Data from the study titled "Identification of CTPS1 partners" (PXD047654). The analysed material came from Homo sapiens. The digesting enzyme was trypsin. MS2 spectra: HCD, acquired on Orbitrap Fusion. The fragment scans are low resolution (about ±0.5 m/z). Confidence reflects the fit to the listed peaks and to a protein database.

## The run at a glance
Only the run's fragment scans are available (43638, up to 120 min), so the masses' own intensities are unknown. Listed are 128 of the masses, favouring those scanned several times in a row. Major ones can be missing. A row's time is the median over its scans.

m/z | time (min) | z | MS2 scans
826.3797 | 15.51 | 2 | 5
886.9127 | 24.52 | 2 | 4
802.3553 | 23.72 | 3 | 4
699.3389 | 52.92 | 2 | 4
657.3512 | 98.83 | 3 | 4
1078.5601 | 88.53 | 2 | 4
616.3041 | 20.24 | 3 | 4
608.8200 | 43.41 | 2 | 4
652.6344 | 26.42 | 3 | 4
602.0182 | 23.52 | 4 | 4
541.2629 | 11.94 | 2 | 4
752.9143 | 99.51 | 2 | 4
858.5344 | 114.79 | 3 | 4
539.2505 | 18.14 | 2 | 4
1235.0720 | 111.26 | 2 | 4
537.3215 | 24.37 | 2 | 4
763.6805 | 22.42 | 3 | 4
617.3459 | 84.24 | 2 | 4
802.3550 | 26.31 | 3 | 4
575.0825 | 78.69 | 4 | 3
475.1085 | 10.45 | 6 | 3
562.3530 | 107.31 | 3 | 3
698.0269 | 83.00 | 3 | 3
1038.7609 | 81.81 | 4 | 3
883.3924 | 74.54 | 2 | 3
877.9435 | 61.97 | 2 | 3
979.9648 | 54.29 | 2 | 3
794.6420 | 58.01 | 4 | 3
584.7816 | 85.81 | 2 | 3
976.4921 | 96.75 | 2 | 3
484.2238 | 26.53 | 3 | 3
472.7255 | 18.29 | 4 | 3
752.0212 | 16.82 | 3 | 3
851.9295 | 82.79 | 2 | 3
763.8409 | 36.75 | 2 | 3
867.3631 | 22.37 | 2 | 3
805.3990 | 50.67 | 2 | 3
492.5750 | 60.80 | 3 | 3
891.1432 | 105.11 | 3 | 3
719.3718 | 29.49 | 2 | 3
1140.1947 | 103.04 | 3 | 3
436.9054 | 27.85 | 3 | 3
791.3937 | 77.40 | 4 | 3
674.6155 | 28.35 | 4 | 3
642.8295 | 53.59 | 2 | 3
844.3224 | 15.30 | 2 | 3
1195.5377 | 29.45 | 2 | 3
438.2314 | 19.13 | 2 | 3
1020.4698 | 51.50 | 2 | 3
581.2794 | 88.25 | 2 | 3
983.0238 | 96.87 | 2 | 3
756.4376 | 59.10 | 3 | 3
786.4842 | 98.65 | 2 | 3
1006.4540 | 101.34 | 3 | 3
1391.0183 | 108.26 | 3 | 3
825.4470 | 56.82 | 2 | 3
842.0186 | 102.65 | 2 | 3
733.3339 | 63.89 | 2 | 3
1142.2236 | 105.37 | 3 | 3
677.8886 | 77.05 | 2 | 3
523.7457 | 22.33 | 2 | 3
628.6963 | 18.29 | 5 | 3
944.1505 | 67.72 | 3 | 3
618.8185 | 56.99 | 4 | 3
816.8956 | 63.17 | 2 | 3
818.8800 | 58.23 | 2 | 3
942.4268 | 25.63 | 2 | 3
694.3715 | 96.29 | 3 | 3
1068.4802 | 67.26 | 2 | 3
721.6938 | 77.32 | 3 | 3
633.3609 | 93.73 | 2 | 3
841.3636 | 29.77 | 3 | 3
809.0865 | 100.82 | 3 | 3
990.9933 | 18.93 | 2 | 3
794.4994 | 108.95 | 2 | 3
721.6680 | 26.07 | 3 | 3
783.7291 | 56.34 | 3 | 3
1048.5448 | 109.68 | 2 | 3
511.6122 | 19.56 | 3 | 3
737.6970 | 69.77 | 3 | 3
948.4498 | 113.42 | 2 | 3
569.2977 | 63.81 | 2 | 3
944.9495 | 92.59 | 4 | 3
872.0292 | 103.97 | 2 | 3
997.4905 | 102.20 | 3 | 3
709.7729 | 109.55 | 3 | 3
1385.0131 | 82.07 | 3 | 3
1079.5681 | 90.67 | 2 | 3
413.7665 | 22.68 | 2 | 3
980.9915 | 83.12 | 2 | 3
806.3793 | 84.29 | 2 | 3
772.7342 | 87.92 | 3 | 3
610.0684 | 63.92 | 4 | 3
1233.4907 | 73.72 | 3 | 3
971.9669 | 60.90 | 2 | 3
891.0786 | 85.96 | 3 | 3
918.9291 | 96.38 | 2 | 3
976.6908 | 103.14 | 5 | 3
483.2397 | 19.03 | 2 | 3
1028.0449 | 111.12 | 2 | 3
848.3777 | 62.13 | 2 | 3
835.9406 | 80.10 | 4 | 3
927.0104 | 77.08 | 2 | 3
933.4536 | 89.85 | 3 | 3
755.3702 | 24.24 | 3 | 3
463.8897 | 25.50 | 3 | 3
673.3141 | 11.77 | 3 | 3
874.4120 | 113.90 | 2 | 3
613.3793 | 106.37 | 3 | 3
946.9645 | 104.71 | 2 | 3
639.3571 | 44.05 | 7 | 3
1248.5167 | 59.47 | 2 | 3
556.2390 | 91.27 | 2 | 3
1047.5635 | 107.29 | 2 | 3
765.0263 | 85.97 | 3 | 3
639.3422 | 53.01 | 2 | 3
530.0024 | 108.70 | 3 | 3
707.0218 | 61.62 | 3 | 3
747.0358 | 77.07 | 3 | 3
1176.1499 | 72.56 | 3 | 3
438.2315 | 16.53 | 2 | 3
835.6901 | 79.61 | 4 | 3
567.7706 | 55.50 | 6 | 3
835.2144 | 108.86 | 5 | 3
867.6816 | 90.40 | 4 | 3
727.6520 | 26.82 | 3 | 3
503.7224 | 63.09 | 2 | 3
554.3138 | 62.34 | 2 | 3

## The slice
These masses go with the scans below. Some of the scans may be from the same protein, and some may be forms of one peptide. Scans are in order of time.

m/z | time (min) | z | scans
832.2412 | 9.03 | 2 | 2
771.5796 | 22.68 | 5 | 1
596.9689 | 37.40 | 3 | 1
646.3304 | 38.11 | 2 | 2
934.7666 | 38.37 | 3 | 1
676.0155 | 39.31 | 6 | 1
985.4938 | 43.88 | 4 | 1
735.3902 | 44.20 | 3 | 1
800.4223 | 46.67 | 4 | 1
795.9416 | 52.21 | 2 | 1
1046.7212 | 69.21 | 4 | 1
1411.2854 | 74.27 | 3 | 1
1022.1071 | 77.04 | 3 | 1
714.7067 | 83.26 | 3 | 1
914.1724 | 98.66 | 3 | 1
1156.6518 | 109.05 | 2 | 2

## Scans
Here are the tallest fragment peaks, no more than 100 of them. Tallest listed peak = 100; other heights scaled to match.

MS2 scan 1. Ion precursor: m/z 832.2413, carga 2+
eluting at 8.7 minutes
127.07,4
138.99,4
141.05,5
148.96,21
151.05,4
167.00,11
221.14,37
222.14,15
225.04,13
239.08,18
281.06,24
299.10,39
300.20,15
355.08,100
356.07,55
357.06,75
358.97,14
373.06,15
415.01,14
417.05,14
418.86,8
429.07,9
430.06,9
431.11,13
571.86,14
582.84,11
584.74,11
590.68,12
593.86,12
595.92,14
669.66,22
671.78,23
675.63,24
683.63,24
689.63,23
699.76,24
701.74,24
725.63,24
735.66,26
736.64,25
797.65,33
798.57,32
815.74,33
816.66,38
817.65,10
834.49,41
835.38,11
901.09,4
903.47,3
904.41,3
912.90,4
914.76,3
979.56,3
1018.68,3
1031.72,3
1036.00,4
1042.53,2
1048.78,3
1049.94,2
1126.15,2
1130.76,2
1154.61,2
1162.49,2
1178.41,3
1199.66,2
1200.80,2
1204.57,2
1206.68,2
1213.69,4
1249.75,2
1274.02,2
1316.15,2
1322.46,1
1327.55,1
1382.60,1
Peptide: unidentified

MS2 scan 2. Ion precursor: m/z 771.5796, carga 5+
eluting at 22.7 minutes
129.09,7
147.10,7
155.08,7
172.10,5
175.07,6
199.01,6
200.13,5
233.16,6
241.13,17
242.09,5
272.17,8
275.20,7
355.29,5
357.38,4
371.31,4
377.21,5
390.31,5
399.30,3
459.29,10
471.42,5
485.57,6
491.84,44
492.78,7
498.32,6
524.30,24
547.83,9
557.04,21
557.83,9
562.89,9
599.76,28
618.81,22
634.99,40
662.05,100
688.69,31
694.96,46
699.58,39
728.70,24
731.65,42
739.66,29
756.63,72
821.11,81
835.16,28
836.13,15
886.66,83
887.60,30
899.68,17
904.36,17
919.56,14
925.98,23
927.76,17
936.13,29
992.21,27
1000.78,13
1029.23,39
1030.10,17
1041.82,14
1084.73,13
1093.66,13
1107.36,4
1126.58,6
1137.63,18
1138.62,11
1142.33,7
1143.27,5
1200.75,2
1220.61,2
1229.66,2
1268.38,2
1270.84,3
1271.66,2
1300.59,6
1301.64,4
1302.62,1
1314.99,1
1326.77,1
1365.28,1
Peptide: RPYGRRPQYSNPPVQGEVMEGADNQGAGEQGRPVR isolated at M+1
Probability: 55%
Alternative assignments: RPYGRRPQYSNPPVQ(deam)GEVMEGADNQGAGEQGRPVR, 10%; RPYGRRPQYSN(deam)PPVQGEVMEGADNQGAGEQGRPVR, 5%
From: Y-box-binding protein 1 (YBX1, P67809), if the peptide is right
Ion assignments for the leading candidate: 175.07 y1, 371.31 y3, 634.99 y12(2+), 756.63 y15(2+), 821.11 y16(2+), 886.66 y17(2+), 936.13 y18(2+), 1000.78 y19(2+), 1029.23 y20(2+), 688.69 b11(2+), 835.16 b14(2+), 927.76 b16(2+), 992.21 b17(2+), 662.05 b17(3+), 1041.82 b18(2+), 694.96 b18(3+), 1107.36 b19(2+), 1137.63 y11-17, 399.30 b3-18, 129.09 a1, 1138.62 y11-17 13C

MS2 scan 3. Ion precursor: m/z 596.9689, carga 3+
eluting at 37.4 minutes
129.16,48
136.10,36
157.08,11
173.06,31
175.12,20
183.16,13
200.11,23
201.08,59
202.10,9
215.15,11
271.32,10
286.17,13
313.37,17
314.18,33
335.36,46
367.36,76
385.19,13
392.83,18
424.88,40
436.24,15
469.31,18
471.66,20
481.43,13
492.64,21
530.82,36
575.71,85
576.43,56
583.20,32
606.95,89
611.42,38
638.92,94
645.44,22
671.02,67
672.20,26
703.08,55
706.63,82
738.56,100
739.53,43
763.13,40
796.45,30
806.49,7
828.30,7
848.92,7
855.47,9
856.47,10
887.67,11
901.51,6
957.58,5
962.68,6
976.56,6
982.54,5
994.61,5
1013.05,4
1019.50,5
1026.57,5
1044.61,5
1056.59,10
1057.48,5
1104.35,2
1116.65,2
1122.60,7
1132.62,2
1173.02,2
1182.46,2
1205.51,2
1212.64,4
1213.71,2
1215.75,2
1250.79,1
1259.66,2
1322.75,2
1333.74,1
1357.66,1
Peptide: (pyro)-QILETMQNDRTTISR
Probability: 85%
From: Golgin subfamily A member 2 (GOLGA2, Q08379)
Ion assignments: 175.12 y1, 367.36 y6(2+), 424.88 y7(2+), 962.68 y8, 611.42 y10(2+), 1322.75 y11, 471.66 b8(2+), 1056.59 b9, 1212.64 b10, 606.95 b10(2+), 157.08 y1-18, 1057.48 b9 13C, 1213.71 b10 13C

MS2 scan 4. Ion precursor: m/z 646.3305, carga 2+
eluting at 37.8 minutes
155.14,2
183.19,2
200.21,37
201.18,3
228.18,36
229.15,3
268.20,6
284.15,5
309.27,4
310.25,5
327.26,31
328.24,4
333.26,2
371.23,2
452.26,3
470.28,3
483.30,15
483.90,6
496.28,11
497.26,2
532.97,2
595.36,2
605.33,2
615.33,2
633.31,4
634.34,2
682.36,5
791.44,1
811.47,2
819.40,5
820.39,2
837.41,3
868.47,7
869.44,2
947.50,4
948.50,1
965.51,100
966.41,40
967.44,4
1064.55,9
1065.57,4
Peptide: NLVPGESVYGEK
Probability: 99%
From: rRNA 2'-O-methyltransferase fibrillarin (FBL, P22087)
Ion assignments: 333.26 y3, 496.28 y4, 595.36 y5, 682.36 y6, 811.47 y7, 868.47 y8, 965.51 y9, 483.30 y9(2+), 1064.55 y10, 532.97 y10(2+), 228.18 b2, 327.26 b3, 947.50 y9-18, 309.27 b3-18, 310.25 b3-17, 200.21 a2, 497.26 y4 13C, 869.44 y8 13C, 966.41 y9 13C, 1065.57 y10 13C

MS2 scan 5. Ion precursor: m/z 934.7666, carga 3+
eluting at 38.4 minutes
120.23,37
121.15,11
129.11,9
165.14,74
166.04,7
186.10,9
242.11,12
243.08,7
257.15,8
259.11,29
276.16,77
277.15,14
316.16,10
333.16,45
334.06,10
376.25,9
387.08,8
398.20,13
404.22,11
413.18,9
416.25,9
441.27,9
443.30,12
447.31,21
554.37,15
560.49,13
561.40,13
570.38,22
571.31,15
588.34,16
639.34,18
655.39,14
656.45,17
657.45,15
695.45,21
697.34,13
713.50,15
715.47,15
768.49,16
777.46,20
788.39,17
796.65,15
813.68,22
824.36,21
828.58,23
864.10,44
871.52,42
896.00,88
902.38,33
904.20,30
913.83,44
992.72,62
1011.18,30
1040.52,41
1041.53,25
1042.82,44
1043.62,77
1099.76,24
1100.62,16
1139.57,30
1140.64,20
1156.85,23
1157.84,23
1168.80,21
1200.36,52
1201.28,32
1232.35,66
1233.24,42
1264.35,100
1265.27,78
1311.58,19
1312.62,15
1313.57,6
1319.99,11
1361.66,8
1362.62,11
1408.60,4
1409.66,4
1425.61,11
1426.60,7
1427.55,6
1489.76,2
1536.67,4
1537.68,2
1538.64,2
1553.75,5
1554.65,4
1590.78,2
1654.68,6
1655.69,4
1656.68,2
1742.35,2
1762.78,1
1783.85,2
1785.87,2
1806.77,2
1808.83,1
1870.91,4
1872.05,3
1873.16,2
Peptide: FQGASNLTLSETQNGDVSEETM(ox)GSRK
Probability: 99%
From: ATP-dependent RNA helicase DDX18 (DDX18, Q9NVP1)
Ion assignments: 447.31 y4, 695.45 y6, 824.36 y7, 1040.52 y9, 1139.57 y10, 570.38 y10(2+), 1311.58 y12, 1425.61 y13, 713.50 y13(2+), 1553.75 y14, 777.46 y14(2+), 1654.68 y15, 1783.85 y16, 1870.91 y17, 992.72 y18(2+), 1042.82 y19(2+), 1099.76 y20(2+), 1156.85 y21(2+), 1200.36 y22(2+), 1264.35 y24(2+), 276.16 b2, 333.16 b3, 404.22 b4, 1762.78 b17, 129.11 y1-18, 1408.60 y13-17, 1536.67 y14-17, 768.49 y14-18(2+), 259.11 b2-17, 316.16 b3-17, 588.34 b6-17, 376.25 a4, 120.23 imm F, 1041.53 y9 13C, 1140.64 y10 13C, 1312.62 y12 13C, 1409.66 y13-17 13C, 1426.60 y13 13C, 1537.68 y14-17 13C, 1554.65 y14 13C, 1655.69 y15 13C, 1872.05 y17 13C

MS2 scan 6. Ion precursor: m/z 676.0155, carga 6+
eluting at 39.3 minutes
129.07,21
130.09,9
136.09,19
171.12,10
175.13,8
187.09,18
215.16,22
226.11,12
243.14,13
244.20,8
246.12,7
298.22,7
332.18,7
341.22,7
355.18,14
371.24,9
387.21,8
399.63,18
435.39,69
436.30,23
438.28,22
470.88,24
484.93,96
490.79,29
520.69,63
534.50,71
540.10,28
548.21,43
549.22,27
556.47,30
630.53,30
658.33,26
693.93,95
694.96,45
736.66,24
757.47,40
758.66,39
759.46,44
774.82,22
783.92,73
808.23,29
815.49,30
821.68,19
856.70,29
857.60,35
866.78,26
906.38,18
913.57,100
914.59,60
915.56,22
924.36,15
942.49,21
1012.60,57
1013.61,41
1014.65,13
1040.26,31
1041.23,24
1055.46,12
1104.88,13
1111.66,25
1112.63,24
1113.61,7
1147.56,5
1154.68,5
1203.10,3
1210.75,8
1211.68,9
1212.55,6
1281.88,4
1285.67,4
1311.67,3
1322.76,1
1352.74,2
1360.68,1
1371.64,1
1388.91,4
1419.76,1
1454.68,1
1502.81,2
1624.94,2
Peptide: KMQQENM(ox)KPQEQLTLEPYERDHAVVVGVYRPPPK
Probability: 75%
Alternative assignments: KM(ox)QQENMKPQEQLTLEPYERDHAVVVGVYRPPPK, 20%
The peaks do not settle the modification site.
From: rRNA 2'-O-methyltransferase fibrillarin (FBL, P22087)
Ion assignments for the leading candidate: 244.20 y2, 341.22 y3, 171.12 y3(2+), 438.28 y4, 757.47 y6, 913.57 y8, 1012.60 y9, 1111.66 y10, 556.47 y10(2+), 1210.75 y11, 1281.88 y12, 1040.26 y18(2+), 693.93 y18(3+), 1104.88 y19(2+), 774.82 y20(3+), 1211.68 y21(2+), 808.23 y21(3+), 759.46 b6, 906.38 b7, 630.53 b10(2+), 815.49 b13(2+), 924.36 b22(3+), 129.07 y1-18, 226.11 y2-18, 243.14 b2-17, 371.24 b3-17, 136.09 imm Y, 914.59 y8 13C, 1013.61 y9 13C

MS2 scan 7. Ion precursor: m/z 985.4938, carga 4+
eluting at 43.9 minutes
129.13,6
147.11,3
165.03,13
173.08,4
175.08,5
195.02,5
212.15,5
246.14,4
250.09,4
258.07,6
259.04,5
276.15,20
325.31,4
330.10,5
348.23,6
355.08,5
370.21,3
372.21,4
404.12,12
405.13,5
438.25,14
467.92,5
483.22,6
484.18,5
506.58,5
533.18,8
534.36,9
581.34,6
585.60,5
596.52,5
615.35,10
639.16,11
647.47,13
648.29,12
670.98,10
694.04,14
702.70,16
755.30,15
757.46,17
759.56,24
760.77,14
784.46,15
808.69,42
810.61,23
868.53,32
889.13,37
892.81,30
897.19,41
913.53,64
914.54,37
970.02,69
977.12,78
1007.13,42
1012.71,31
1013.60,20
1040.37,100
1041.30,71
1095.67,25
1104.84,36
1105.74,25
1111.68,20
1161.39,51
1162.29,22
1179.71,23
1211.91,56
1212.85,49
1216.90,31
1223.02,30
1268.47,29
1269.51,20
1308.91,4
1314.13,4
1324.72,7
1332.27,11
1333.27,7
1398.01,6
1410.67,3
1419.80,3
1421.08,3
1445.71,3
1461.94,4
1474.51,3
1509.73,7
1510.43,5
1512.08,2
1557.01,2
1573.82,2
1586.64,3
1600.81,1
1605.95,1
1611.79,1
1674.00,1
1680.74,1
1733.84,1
Peptide: M(ox)QQENM(ox)KPQEQLTLEPYERDHAVVVGVYRPPPK
Probability: 99%
From: rRNA 2'-O-methyltransferase fibrillarin (FBL, P22087)
Ion assignments: 147.11 y1, 438.25 y4, 757.46 y6, 913.53 y8, 1012.71 y9, 1111.68 y10, 1040.37 y18(2+), 1104.84 y19(2+), 1161.39 y20(2+), 1211.91 y21(2+), 1268.47 y22(2+), 1332.27 y23(2+), 1179.71 y30(3+), 276.15 b2, 404.12 b3, 533.18 b4, 647.47 b5, 639.16 b10(2+), 702.70 b11(2+), 759.56 b12(2+), 129.13 y1-18, 1095.67 y19-18(2+), 258.07 b2-18, 694.04 y18(3+) or b11-18(2+), 405.13 b3 13C, 914.54 y8 13C, 1013.60 y9 13C

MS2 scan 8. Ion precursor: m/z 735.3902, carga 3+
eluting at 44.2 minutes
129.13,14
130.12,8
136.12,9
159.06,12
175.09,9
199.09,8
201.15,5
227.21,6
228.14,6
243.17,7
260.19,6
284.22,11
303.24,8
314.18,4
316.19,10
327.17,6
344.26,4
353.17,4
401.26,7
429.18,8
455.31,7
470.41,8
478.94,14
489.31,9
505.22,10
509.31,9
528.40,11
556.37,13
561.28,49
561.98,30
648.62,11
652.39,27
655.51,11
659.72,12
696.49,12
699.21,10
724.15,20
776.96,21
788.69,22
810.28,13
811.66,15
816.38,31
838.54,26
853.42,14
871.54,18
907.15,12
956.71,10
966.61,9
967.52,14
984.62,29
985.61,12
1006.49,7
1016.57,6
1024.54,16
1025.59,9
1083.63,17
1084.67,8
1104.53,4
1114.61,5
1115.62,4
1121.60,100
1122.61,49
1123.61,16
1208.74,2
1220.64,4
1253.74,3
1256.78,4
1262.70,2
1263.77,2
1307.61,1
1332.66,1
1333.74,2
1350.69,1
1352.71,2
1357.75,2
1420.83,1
Peptide: EDALVTKNLVPGESVYGEKR
Probability: 99%
From: rRNA 2'-O-methyltransferase fibrillarin (FBL, P22087)
Ion assignments: 175.09 y1, 303.24 y2, 489.31 y4, 652.39 y5, 838.54 y7, 967.52 y8, 1024.54 y9, 1121.60 y10, 561.28 y10(2+), 1220.64 y11, 1333.74 y12, 788.69 y14(2+), 316.19 b3, 429.18 b4, 528.40 b5, 871.54 b8, 984.62 b9, 1083.63 b10, 776.96 b15(2+), 1104.53 y10-17, 227.21 b2-18, 853.42 b8-18, 966.61 b9-18, 401.26 a4, 136.12 imm Y, 985.61 b9 13C, 1025.59 y9 13C, 1084.67 b10 13C, 1122.61 y10 13C

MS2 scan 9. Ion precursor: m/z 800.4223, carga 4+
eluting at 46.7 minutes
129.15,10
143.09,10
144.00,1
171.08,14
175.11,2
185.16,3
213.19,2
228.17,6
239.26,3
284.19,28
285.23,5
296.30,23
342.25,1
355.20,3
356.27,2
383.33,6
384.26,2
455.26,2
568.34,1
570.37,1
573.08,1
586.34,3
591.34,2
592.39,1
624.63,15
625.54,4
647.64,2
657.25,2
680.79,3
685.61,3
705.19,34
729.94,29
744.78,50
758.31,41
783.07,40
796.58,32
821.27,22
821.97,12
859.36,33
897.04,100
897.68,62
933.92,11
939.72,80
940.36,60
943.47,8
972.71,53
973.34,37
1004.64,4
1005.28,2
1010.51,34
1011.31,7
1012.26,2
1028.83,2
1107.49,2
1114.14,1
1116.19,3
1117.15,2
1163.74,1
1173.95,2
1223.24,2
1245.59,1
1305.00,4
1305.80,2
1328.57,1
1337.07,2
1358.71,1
Peptide: AVIVKNIDDGTSDRPYSHALVAGIDRYPR
Probability: 90%
From: Large ribosomal subunit protein eL27 (RPL27, P61353)
Ion assignments: 591.34 y4, 296.30 y4(2+), 624.63 y16(3+), 1116.19 y20(2+), 744.78 y20(3+), 821.27 y22(3+), 897.04 y24(3+), 939.72 y25(3+), 972.71 y26(3+), 1010.51 y27(3+), 171.08 b2, 284.19 b3, 383.33 b4, 680.79 b19(3+), 1305.00 b25(2+), 143.09 a2, 355.20 a4, 933.92 y25-18(3+) or y25-17(3+), 384.26 b4 13C

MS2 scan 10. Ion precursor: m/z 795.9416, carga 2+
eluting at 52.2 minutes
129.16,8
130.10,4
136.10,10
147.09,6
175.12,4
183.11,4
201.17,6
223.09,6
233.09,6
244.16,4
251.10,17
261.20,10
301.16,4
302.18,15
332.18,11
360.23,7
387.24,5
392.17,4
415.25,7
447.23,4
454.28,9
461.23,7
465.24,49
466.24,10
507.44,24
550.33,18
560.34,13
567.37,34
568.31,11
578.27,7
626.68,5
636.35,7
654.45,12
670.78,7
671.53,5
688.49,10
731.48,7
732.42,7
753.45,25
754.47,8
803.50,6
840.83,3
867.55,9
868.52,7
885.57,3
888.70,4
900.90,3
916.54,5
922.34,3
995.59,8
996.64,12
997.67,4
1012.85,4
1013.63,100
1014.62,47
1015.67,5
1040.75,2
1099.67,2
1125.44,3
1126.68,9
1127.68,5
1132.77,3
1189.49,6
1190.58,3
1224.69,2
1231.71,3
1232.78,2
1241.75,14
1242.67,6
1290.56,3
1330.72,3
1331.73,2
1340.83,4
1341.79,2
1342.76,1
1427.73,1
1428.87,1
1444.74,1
Peptide: YSVDIPLDKTVVNK
Probability: 99%
From: Large ribosomal subunit protein eL27 (RPL27, P61353)
Ion assignments: 147.09 y1, 261.20 y2, 360.23 y3, 688.49 y6, 803.50 y7, 916.54 y8, 1013.63 y9, 507.44 y9(2+), 1126.68 y10, 1241.75 y11, 1340.83 y12, 251.10 b2, 465.24 b4, 578.27 b5, 1231.71 b11, 1330.72 b12, 1444.74 b13, 129.16 y1-18, 244.16 y2-17, 995.59 y9-18, 996.64 y9-17, 1224.69 y11-17, 233.09 b2-18, 332.18 b3-18, 447.23 b4-18, 885.57 b8-18, 1427.73 b13-17, 223.09 a2, 550.33 a5, 560.34 y5 or b5-18, 466.24 b4 13C, 997.67 y9-17 13C, 1014.62 y9 13C, 1127.68 y10 13C, 1232.78 b11 13C, 1242.67 y11 13C, 1331.73 b12 13C, 1341.79 y12 13C

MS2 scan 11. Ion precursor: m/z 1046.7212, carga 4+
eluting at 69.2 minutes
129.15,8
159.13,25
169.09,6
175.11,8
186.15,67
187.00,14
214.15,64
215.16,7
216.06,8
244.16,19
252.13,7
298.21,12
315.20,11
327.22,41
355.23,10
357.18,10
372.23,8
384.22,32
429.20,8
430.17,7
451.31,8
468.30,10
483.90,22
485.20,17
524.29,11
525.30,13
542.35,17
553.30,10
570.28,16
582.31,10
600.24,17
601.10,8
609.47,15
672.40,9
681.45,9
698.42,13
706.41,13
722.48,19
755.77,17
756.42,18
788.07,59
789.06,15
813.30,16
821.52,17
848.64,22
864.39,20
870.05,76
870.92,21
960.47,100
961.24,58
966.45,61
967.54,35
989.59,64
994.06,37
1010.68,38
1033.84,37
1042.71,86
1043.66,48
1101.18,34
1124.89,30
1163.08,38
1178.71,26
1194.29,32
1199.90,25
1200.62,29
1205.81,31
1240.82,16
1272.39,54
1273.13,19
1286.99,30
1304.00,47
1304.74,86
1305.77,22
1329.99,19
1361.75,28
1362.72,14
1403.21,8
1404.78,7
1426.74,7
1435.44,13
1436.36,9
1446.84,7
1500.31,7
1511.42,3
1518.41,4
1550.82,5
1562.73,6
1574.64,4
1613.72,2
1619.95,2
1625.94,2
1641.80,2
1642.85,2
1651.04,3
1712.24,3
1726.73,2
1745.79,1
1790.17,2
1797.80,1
Peptide: NVLGWQDANSTEFDPTTSHPVVVDMPEHNPGQM(diox)GGTMR
Probability: 45%
Alternative assignments: NVLGWQDANSTEFDPTTSHPVVVDMPEHNPGQMGGTM(diox)R, 40%
The peaks do not settle the modification site.
From: CTP synthase 1 (CTPS1, P17812)
Ion assignments for the leading candidate: 175.11 y1, 966.45 y9, 483.90 y9(2+), 609.47 y11(2+), 722.48 y13(2+), 1574.64 y14, 788.07 y14(2+), 994.06 y18(2+), 1304.00 y24(2+), 870.05 y24(3+), 1361.75 y25(2+), 1435.44 y26(2+), 1651.04 y30(2+), 1101.18 y30(3+), 1163.08 y32(3+), 214.15 b2, 327.22 b3, 384.22 b4, 570.28 b5, 698.42 b6, 813.30 b7, 553.30 b5-17, 681.45 b6-17, 186.15 a2, 542.35 a5, 1124.89 y31(3+) or b31(3+), 159.13 imm W, 967.54 y9 13C

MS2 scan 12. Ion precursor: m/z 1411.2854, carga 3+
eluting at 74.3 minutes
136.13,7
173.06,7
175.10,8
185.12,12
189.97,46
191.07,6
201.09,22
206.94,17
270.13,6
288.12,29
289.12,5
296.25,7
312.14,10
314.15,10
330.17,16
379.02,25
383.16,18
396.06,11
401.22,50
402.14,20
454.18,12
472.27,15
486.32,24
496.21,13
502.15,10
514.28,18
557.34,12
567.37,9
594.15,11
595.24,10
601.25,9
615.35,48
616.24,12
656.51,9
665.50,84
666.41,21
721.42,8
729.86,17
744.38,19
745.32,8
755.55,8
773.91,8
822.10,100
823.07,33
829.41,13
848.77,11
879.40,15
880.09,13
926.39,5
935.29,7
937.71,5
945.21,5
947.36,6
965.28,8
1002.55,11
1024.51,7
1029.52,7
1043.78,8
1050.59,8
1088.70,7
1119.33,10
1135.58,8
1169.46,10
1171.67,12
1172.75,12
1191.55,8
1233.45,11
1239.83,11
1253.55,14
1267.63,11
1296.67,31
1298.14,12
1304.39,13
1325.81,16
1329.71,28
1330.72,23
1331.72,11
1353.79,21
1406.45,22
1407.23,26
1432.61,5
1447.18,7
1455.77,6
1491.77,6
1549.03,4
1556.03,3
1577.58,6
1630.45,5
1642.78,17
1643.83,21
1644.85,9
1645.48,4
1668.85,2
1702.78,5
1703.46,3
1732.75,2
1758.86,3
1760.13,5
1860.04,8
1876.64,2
Peptide: LSEALAEDGSYNAVGFTYGSDYYDPSEPTEEEEPSKQR isolated at M+1
Probability: 55%
Alternative assignments: LSEALAEDGSYN(deam)AVGFTYGSDYYDPSEPTEEEEPSKQR, 20%
From: Splicing factor, suppressor of white-apricot homolog (SFSWAP, Q12872), if the peptide is right
Ion assignments for the leading candidate: 175.10 y1, 615.35 y5, 744.38 y6, 1002.55 y8, 1329.71 y11, 665.50 y11(2+), 729.86 y12(2+), 1642.78 y14, 822.10 y14(2+), 879.40 y15(2+), 1253.55 y21(2+), 1304.39 y22(2+), 1406.45 y24(2+), 937.71 y24(3+), 1455.77 y25(2+), 201.09 b2, 330.17 b3, 401.22 b4, 514.28 b5, 829.41 b8, 312.14 b3-18, 383.16 b4-18, 496.21 b5-18, 567.37 b6-18, 173.06 a2, 486.32 a5, 557.34 a6, 136.13 imm Y, 616.24 y5 13C, 745.32 y6 13C, 1330.72 y11 13C, 1643.83 y14 13C

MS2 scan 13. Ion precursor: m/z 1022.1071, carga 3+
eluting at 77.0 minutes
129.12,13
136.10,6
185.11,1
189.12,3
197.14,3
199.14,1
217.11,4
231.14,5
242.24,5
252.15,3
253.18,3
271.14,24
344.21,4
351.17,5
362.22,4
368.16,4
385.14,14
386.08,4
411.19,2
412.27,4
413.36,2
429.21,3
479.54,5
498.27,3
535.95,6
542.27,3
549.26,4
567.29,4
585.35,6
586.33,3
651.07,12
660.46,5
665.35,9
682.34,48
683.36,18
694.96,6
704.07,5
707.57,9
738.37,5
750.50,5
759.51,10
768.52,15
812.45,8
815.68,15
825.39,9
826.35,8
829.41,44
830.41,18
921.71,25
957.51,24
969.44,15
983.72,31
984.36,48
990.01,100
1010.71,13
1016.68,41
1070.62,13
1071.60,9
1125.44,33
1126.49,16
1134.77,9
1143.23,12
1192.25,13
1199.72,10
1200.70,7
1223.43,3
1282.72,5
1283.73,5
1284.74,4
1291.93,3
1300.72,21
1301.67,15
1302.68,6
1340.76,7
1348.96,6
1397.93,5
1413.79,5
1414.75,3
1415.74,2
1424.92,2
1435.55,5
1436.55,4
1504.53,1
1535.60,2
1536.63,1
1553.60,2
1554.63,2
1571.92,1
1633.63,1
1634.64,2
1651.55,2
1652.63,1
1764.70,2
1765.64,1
Peptide: DTYSDRSGSSS(ph)PDSEITELKFPSINHD
Probability: 70%
Alternative assignments: DTYSDRSGSS(ph)SPDSEITELKFPSINHD, 20%; DTYSDRSGS(ph)SSPDSEITELKFPSINHD, 5%
The peaks do not settle the modification site.
From: CTP synthase 1 (CTPS1, P17812)
Ion assignments for the leading candidate: 271.14 y2, 385.14 y3, 498.27 y4, 585.35 y5, 682.34 y6, 829.41 y7, 957.51 y8, 1070.62 y9, 535.95 y9(2+), 1199.72 y10, 1300.72 y11, 651.07 y11(2+), 1413.79 y12, 707.57 y12(2+), 815.68 y14(2+), 921.71 y16(2+), 983.72 y26(3+), 217.11 b2, 738.37 b6, 825.39 b7, 969.44 b9, 1223.43 b11, 1435.55 b13, 1651.55 b15, 1764.70 b16, 1192.25 b21(2+), 1340.76 b24(2+), 1397.93 b25(2+), 253.18 y2-18, 368.16 y3-17, 567.29 y5-18, 665.35 y6-17, 812.45 y7-17, 1282.72 y11-18, 1283.73 y11-17, 362.22 b3-18, 1125.44 b11-98, 1553.60 b15-98, 1143.23 b21-98(2+), 1291.93 b24-98(2+), 1348.96 b25-98(2+), 189.12 a2, 136.10 imm Y, 386.08 y3 13C, 586.33 y5 13C, 683.36 y6 13C, 830.41 y7 13C, 1071.60 y9 13C, 1126.49 b11-98 13C, 1200.70 y10 13C, 1284.74 y11-17 13C, 1301.67 y11 13C, 1414.75 y12 13C, 1436.55 b13 13C, 1554.63 b15-98 13C, 1652.63 b15 13C, 1765.64 b16 13C

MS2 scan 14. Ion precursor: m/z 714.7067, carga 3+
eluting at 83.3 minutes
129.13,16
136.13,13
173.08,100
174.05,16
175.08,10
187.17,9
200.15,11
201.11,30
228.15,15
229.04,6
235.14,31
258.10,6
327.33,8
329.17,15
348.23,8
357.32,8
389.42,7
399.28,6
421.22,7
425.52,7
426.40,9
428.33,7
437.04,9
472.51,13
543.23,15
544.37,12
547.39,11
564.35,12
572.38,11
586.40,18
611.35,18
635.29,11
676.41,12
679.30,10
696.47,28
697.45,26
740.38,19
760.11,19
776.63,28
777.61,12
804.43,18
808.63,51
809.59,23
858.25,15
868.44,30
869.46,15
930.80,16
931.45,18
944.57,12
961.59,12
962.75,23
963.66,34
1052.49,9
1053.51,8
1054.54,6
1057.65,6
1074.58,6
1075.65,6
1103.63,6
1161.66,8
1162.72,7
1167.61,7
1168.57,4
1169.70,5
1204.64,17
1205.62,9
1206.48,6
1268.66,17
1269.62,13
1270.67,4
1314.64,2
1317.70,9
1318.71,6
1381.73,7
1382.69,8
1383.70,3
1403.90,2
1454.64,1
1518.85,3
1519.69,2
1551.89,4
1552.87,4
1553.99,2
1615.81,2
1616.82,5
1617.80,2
Peptide: TVQVVPHITDAIQEW(kyn)VM(ox)R
Probability: 90%
From: CTP synthase 1 (CTPS1, P17812)
Ion assignments: 421.22 y3, 611.35 y4, 740.38 y5, 868.44 y6, 1052.49 y8, 1167.61 y9, 1268.66 y10, 635.29 y10(2+), 1381.73 y11, 1518.85 y12, 760.11 y12(2+), 1615.81 y13, 808.63 y13(2+), 858.25 y14(2+), 201.11 b2, 329.17 b3, 428.33 b4, 1161.66 b11, 962.75 y16-18(2+), 173.08 a2, 572.38 b11-18(2+) or y14(3+), 869.46 y6 13C, 1053.51 y8 13C, 1168.57 y9 13C, 1269.62 y10 13C, 1519.69 y12 13C

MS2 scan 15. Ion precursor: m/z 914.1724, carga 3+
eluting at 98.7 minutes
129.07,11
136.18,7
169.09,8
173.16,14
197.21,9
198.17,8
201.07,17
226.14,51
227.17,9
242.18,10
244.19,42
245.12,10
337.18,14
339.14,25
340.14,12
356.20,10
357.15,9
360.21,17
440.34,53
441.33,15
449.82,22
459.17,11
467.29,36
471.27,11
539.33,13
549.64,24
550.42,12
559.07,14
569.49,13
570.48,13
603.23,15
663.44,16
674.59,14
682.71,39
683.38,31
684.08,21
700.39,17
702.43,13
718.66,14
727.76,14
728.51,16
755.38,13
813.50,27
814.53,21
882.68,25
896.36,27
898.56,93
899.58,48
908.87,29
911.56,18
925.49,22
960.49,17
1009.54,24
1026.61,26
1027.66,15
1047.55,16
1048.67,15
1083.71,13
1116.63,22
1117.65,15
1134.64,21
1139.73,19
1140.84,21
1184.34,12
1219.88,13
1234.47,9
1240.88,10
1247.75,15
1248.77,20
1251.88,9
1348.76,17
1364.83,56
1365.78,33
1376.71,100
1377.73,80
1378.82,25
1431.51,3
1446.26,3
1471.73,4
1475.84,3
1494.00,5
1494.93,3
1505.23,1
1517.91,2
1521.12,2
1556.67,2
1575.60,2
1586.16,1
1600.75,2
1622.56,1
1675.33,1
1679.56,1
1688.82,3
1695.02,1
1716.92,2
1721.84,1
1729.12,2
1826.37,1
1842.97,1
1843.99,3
Peptide: GGTGRLASLFSSLEPQIQPVYVPVPK
Probability: 99%
From: RNA-binding protein 34 (RBM34, P42696)
Ion assignments: 244.19 y2, 440.34 y4, 539.33 y5, 702.43 y6, 898.56 y8, 449.82 y8(2+), 1026.61 y9, 1139.73 y10, 570.48 y10(2+), 1364.83 y12, 1494.00 y13, 700.39 b8, 813.50 b9, 960.49 b10, 1047.55 b11, 1134.64 b12, 1247.75 b13, 1376.71 b14, 1842.97 b18, 129.07 y1-18, 226.14 y2-18, 1009.54 y9-17, 1475.84 y13-18, 1116.63 b12-18, 728.51 b15-18(2+), 683.38 b8-17 or y12(2+), 136.18 imm Y, 441.33 y4 13C, 899.58 y8 13C, 1027.66 y9 13C, 1117.65 b12-18 13C, 1365.78 y12 13C, 1377.73 b14 13C, 1494.93 y13 13C

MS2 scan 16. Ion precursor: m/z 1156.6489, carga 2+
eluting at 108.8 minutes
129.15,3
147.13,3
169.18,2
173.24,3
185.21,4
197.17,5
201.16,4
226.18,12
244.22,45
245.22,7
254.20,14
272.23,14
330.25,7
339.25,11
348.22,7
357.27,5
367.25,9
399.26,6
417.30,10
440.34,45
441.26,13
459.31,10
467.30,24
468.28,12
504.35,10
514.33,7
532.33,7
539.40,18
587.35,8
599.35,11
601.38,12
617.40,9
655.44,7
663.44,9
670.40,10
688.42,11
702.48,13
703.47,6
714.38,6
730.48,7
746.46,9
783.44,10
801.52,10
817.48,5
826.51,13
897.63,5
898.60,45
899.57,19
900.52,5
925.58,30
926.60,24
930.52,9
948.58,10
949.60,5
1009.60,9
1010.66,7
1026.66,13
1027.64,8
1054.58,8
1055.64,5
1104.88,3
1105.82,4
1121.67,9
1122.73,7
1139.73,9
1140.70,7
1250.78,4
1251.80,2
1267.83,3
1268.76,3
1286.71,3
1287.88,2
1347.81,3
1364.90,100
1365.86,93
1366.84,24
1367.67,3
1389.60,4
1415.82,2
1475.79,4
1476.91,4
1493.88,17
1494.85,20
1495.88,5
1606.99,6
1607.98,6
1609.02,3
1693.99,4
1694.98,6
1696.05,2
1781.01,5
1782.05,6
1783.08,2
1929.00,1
Against scan 15, this peptide measures about 428.21 Da lighter. Recurring here: that scan's y4, y5, y6, y8, y9, y10, y12 and y13. Moved by the same mass: that scan's b8 to 272.23 (b3 here), b10 to 532.33 (b5 here), b14 to 948.58 (b9 here).
Peptide: LASLFSSLEPQIQPVYVPVPK
Probability: 99%
From: RNA-binding protein 34 (RBM34, P42696)
Ion assignments: 147.13 y1, 440.34 y4, 539.40 y5, 702.48 y6, 898.60 y8, 1026.66 y9, 1139.73 y10, 1267.83 y11, 1364.90 y12, 1493.88 y13, 1606.99 y14, 1693.99 y15, 1781.01 y16, 185.21 b2, 272.23 b3, 532.33 b5, 948.58 b9, 1286.71 b12, 129.15 y1-18, 226.18 y2-18, 783.44 y7-18, 1009.60 y9-17, 1250.78 y11-17, 1347.81 y12-17, 1475.79 y13-18, 1476.91 y13-17, 254.20 b3-18, 367.25 b4-18, 514.33 b5-18, 601.38 b6-18, 688.42 b7-18, 930.52 b9-18, 1268.76 b12-18, 1494.85 b14-17, 357.27 a4, 504.35 a5, 244.22 y2 or a3, 801.52 y7 or b8-18, 441.26 y4 13C, 703.47 y6 13C, 899.57 y8 13C, 949.60 b9 13C, 1010.66 y9-17 13C, 1140.70 y10 13C, 1251.80 y11-17 13C, 1287.88 b12 13C, 1365.86 y12 13C, 1495.88 b14-17 13C, 1607.98 y14 13C, 1782.05 y16 13C

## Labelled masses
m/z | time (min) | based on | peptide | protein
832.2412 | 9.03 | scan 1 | unlabelled | -
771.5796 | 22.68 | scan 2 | RPYGRRPQYSNPPVQGEVMEGADNQGAGEQGRPVR isolated at M+1 (uncertain) | YBX1, if the peptide is right
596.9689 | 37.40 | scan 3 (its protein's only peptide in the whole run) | (pyro)-QILETMQNDRTTISR | GOLGA2 (rests on one peptide)
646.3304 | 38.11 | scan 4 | NLVPGESVYGEK | FBL
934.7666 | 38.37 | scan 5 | FQGASNLTLSETQNGDVSEETM(ox)GSRK | DDX18
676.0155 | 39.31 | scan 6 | KMQQENM(ox)KPQEQLTLEPYERDHAVVVGVYRPPPK (site uncertain) | FBL
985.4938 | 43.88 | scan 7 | M(ox)QQENM(ox)KPQEQLTLEPYERDHAVVVGVYRPPPK | FBL
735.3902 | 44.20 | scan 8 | EDALVTKNLVPGESVYGEKR | FBL
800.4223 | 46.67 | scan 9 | AVIVKNIDDGTSDRPYSHALVAGIDRYPR | RPL27
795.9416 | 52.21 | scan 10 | YSVDIPLDKTVVNK | RPL27
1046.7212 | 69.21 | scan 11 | NVLGWQDANSTEFDPTTSHPVVVDMPEHNPGQM(diox)GGTMR (site uncertain) | CTPS1
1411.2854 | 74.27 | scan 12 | LSEALAEDGSYNAVGFTYGSDYYDPSEPTEEEEPSKQR isolated at M+1 (uncertain) | SFSWAP, if the peptide is right
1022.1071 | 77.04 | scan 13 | DTYSDRSGSSS(ph)PDSEITELKFPSINHD (site uncertain) | CTPS1
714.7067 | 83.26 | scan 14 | TVQVVPHITDAIQEW(kyn)VM(ox)R | CTPS1
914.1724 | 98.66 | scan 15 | GGTGRLASLFSSLEPQIQPVYVPVPK | RBM34
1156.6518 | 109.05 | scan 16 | LASLFSSLEPQIQPVYVPVPK | RBM34

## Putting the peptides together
- Scans 4, 6, 7 and 8: 4 peptides of rRNA 2'-O-methyltransferase fibrillarin (FBL, P22087). These scans cover residues 103-122 and 285-318 of its 321 residues.
- Scans 9 and 10: 2 peptides of Large ribosomal subunit protein eL27 (RPL27, P61353). These scans cover residues 23-51 and 85-98 of its 136 residues.
- Scans 11, 13 and 14: 3 peptides of CTP synthase 1 (CTPS1, P17812). These scans cover residues 110-127, 412-449 and 565-591 of its 591 residues.
- Scans 15 and 16: 2 peptides of RNA-binding protein 34 (RBM34, P42696). These scans cover residues 51-76 of its 430 residues.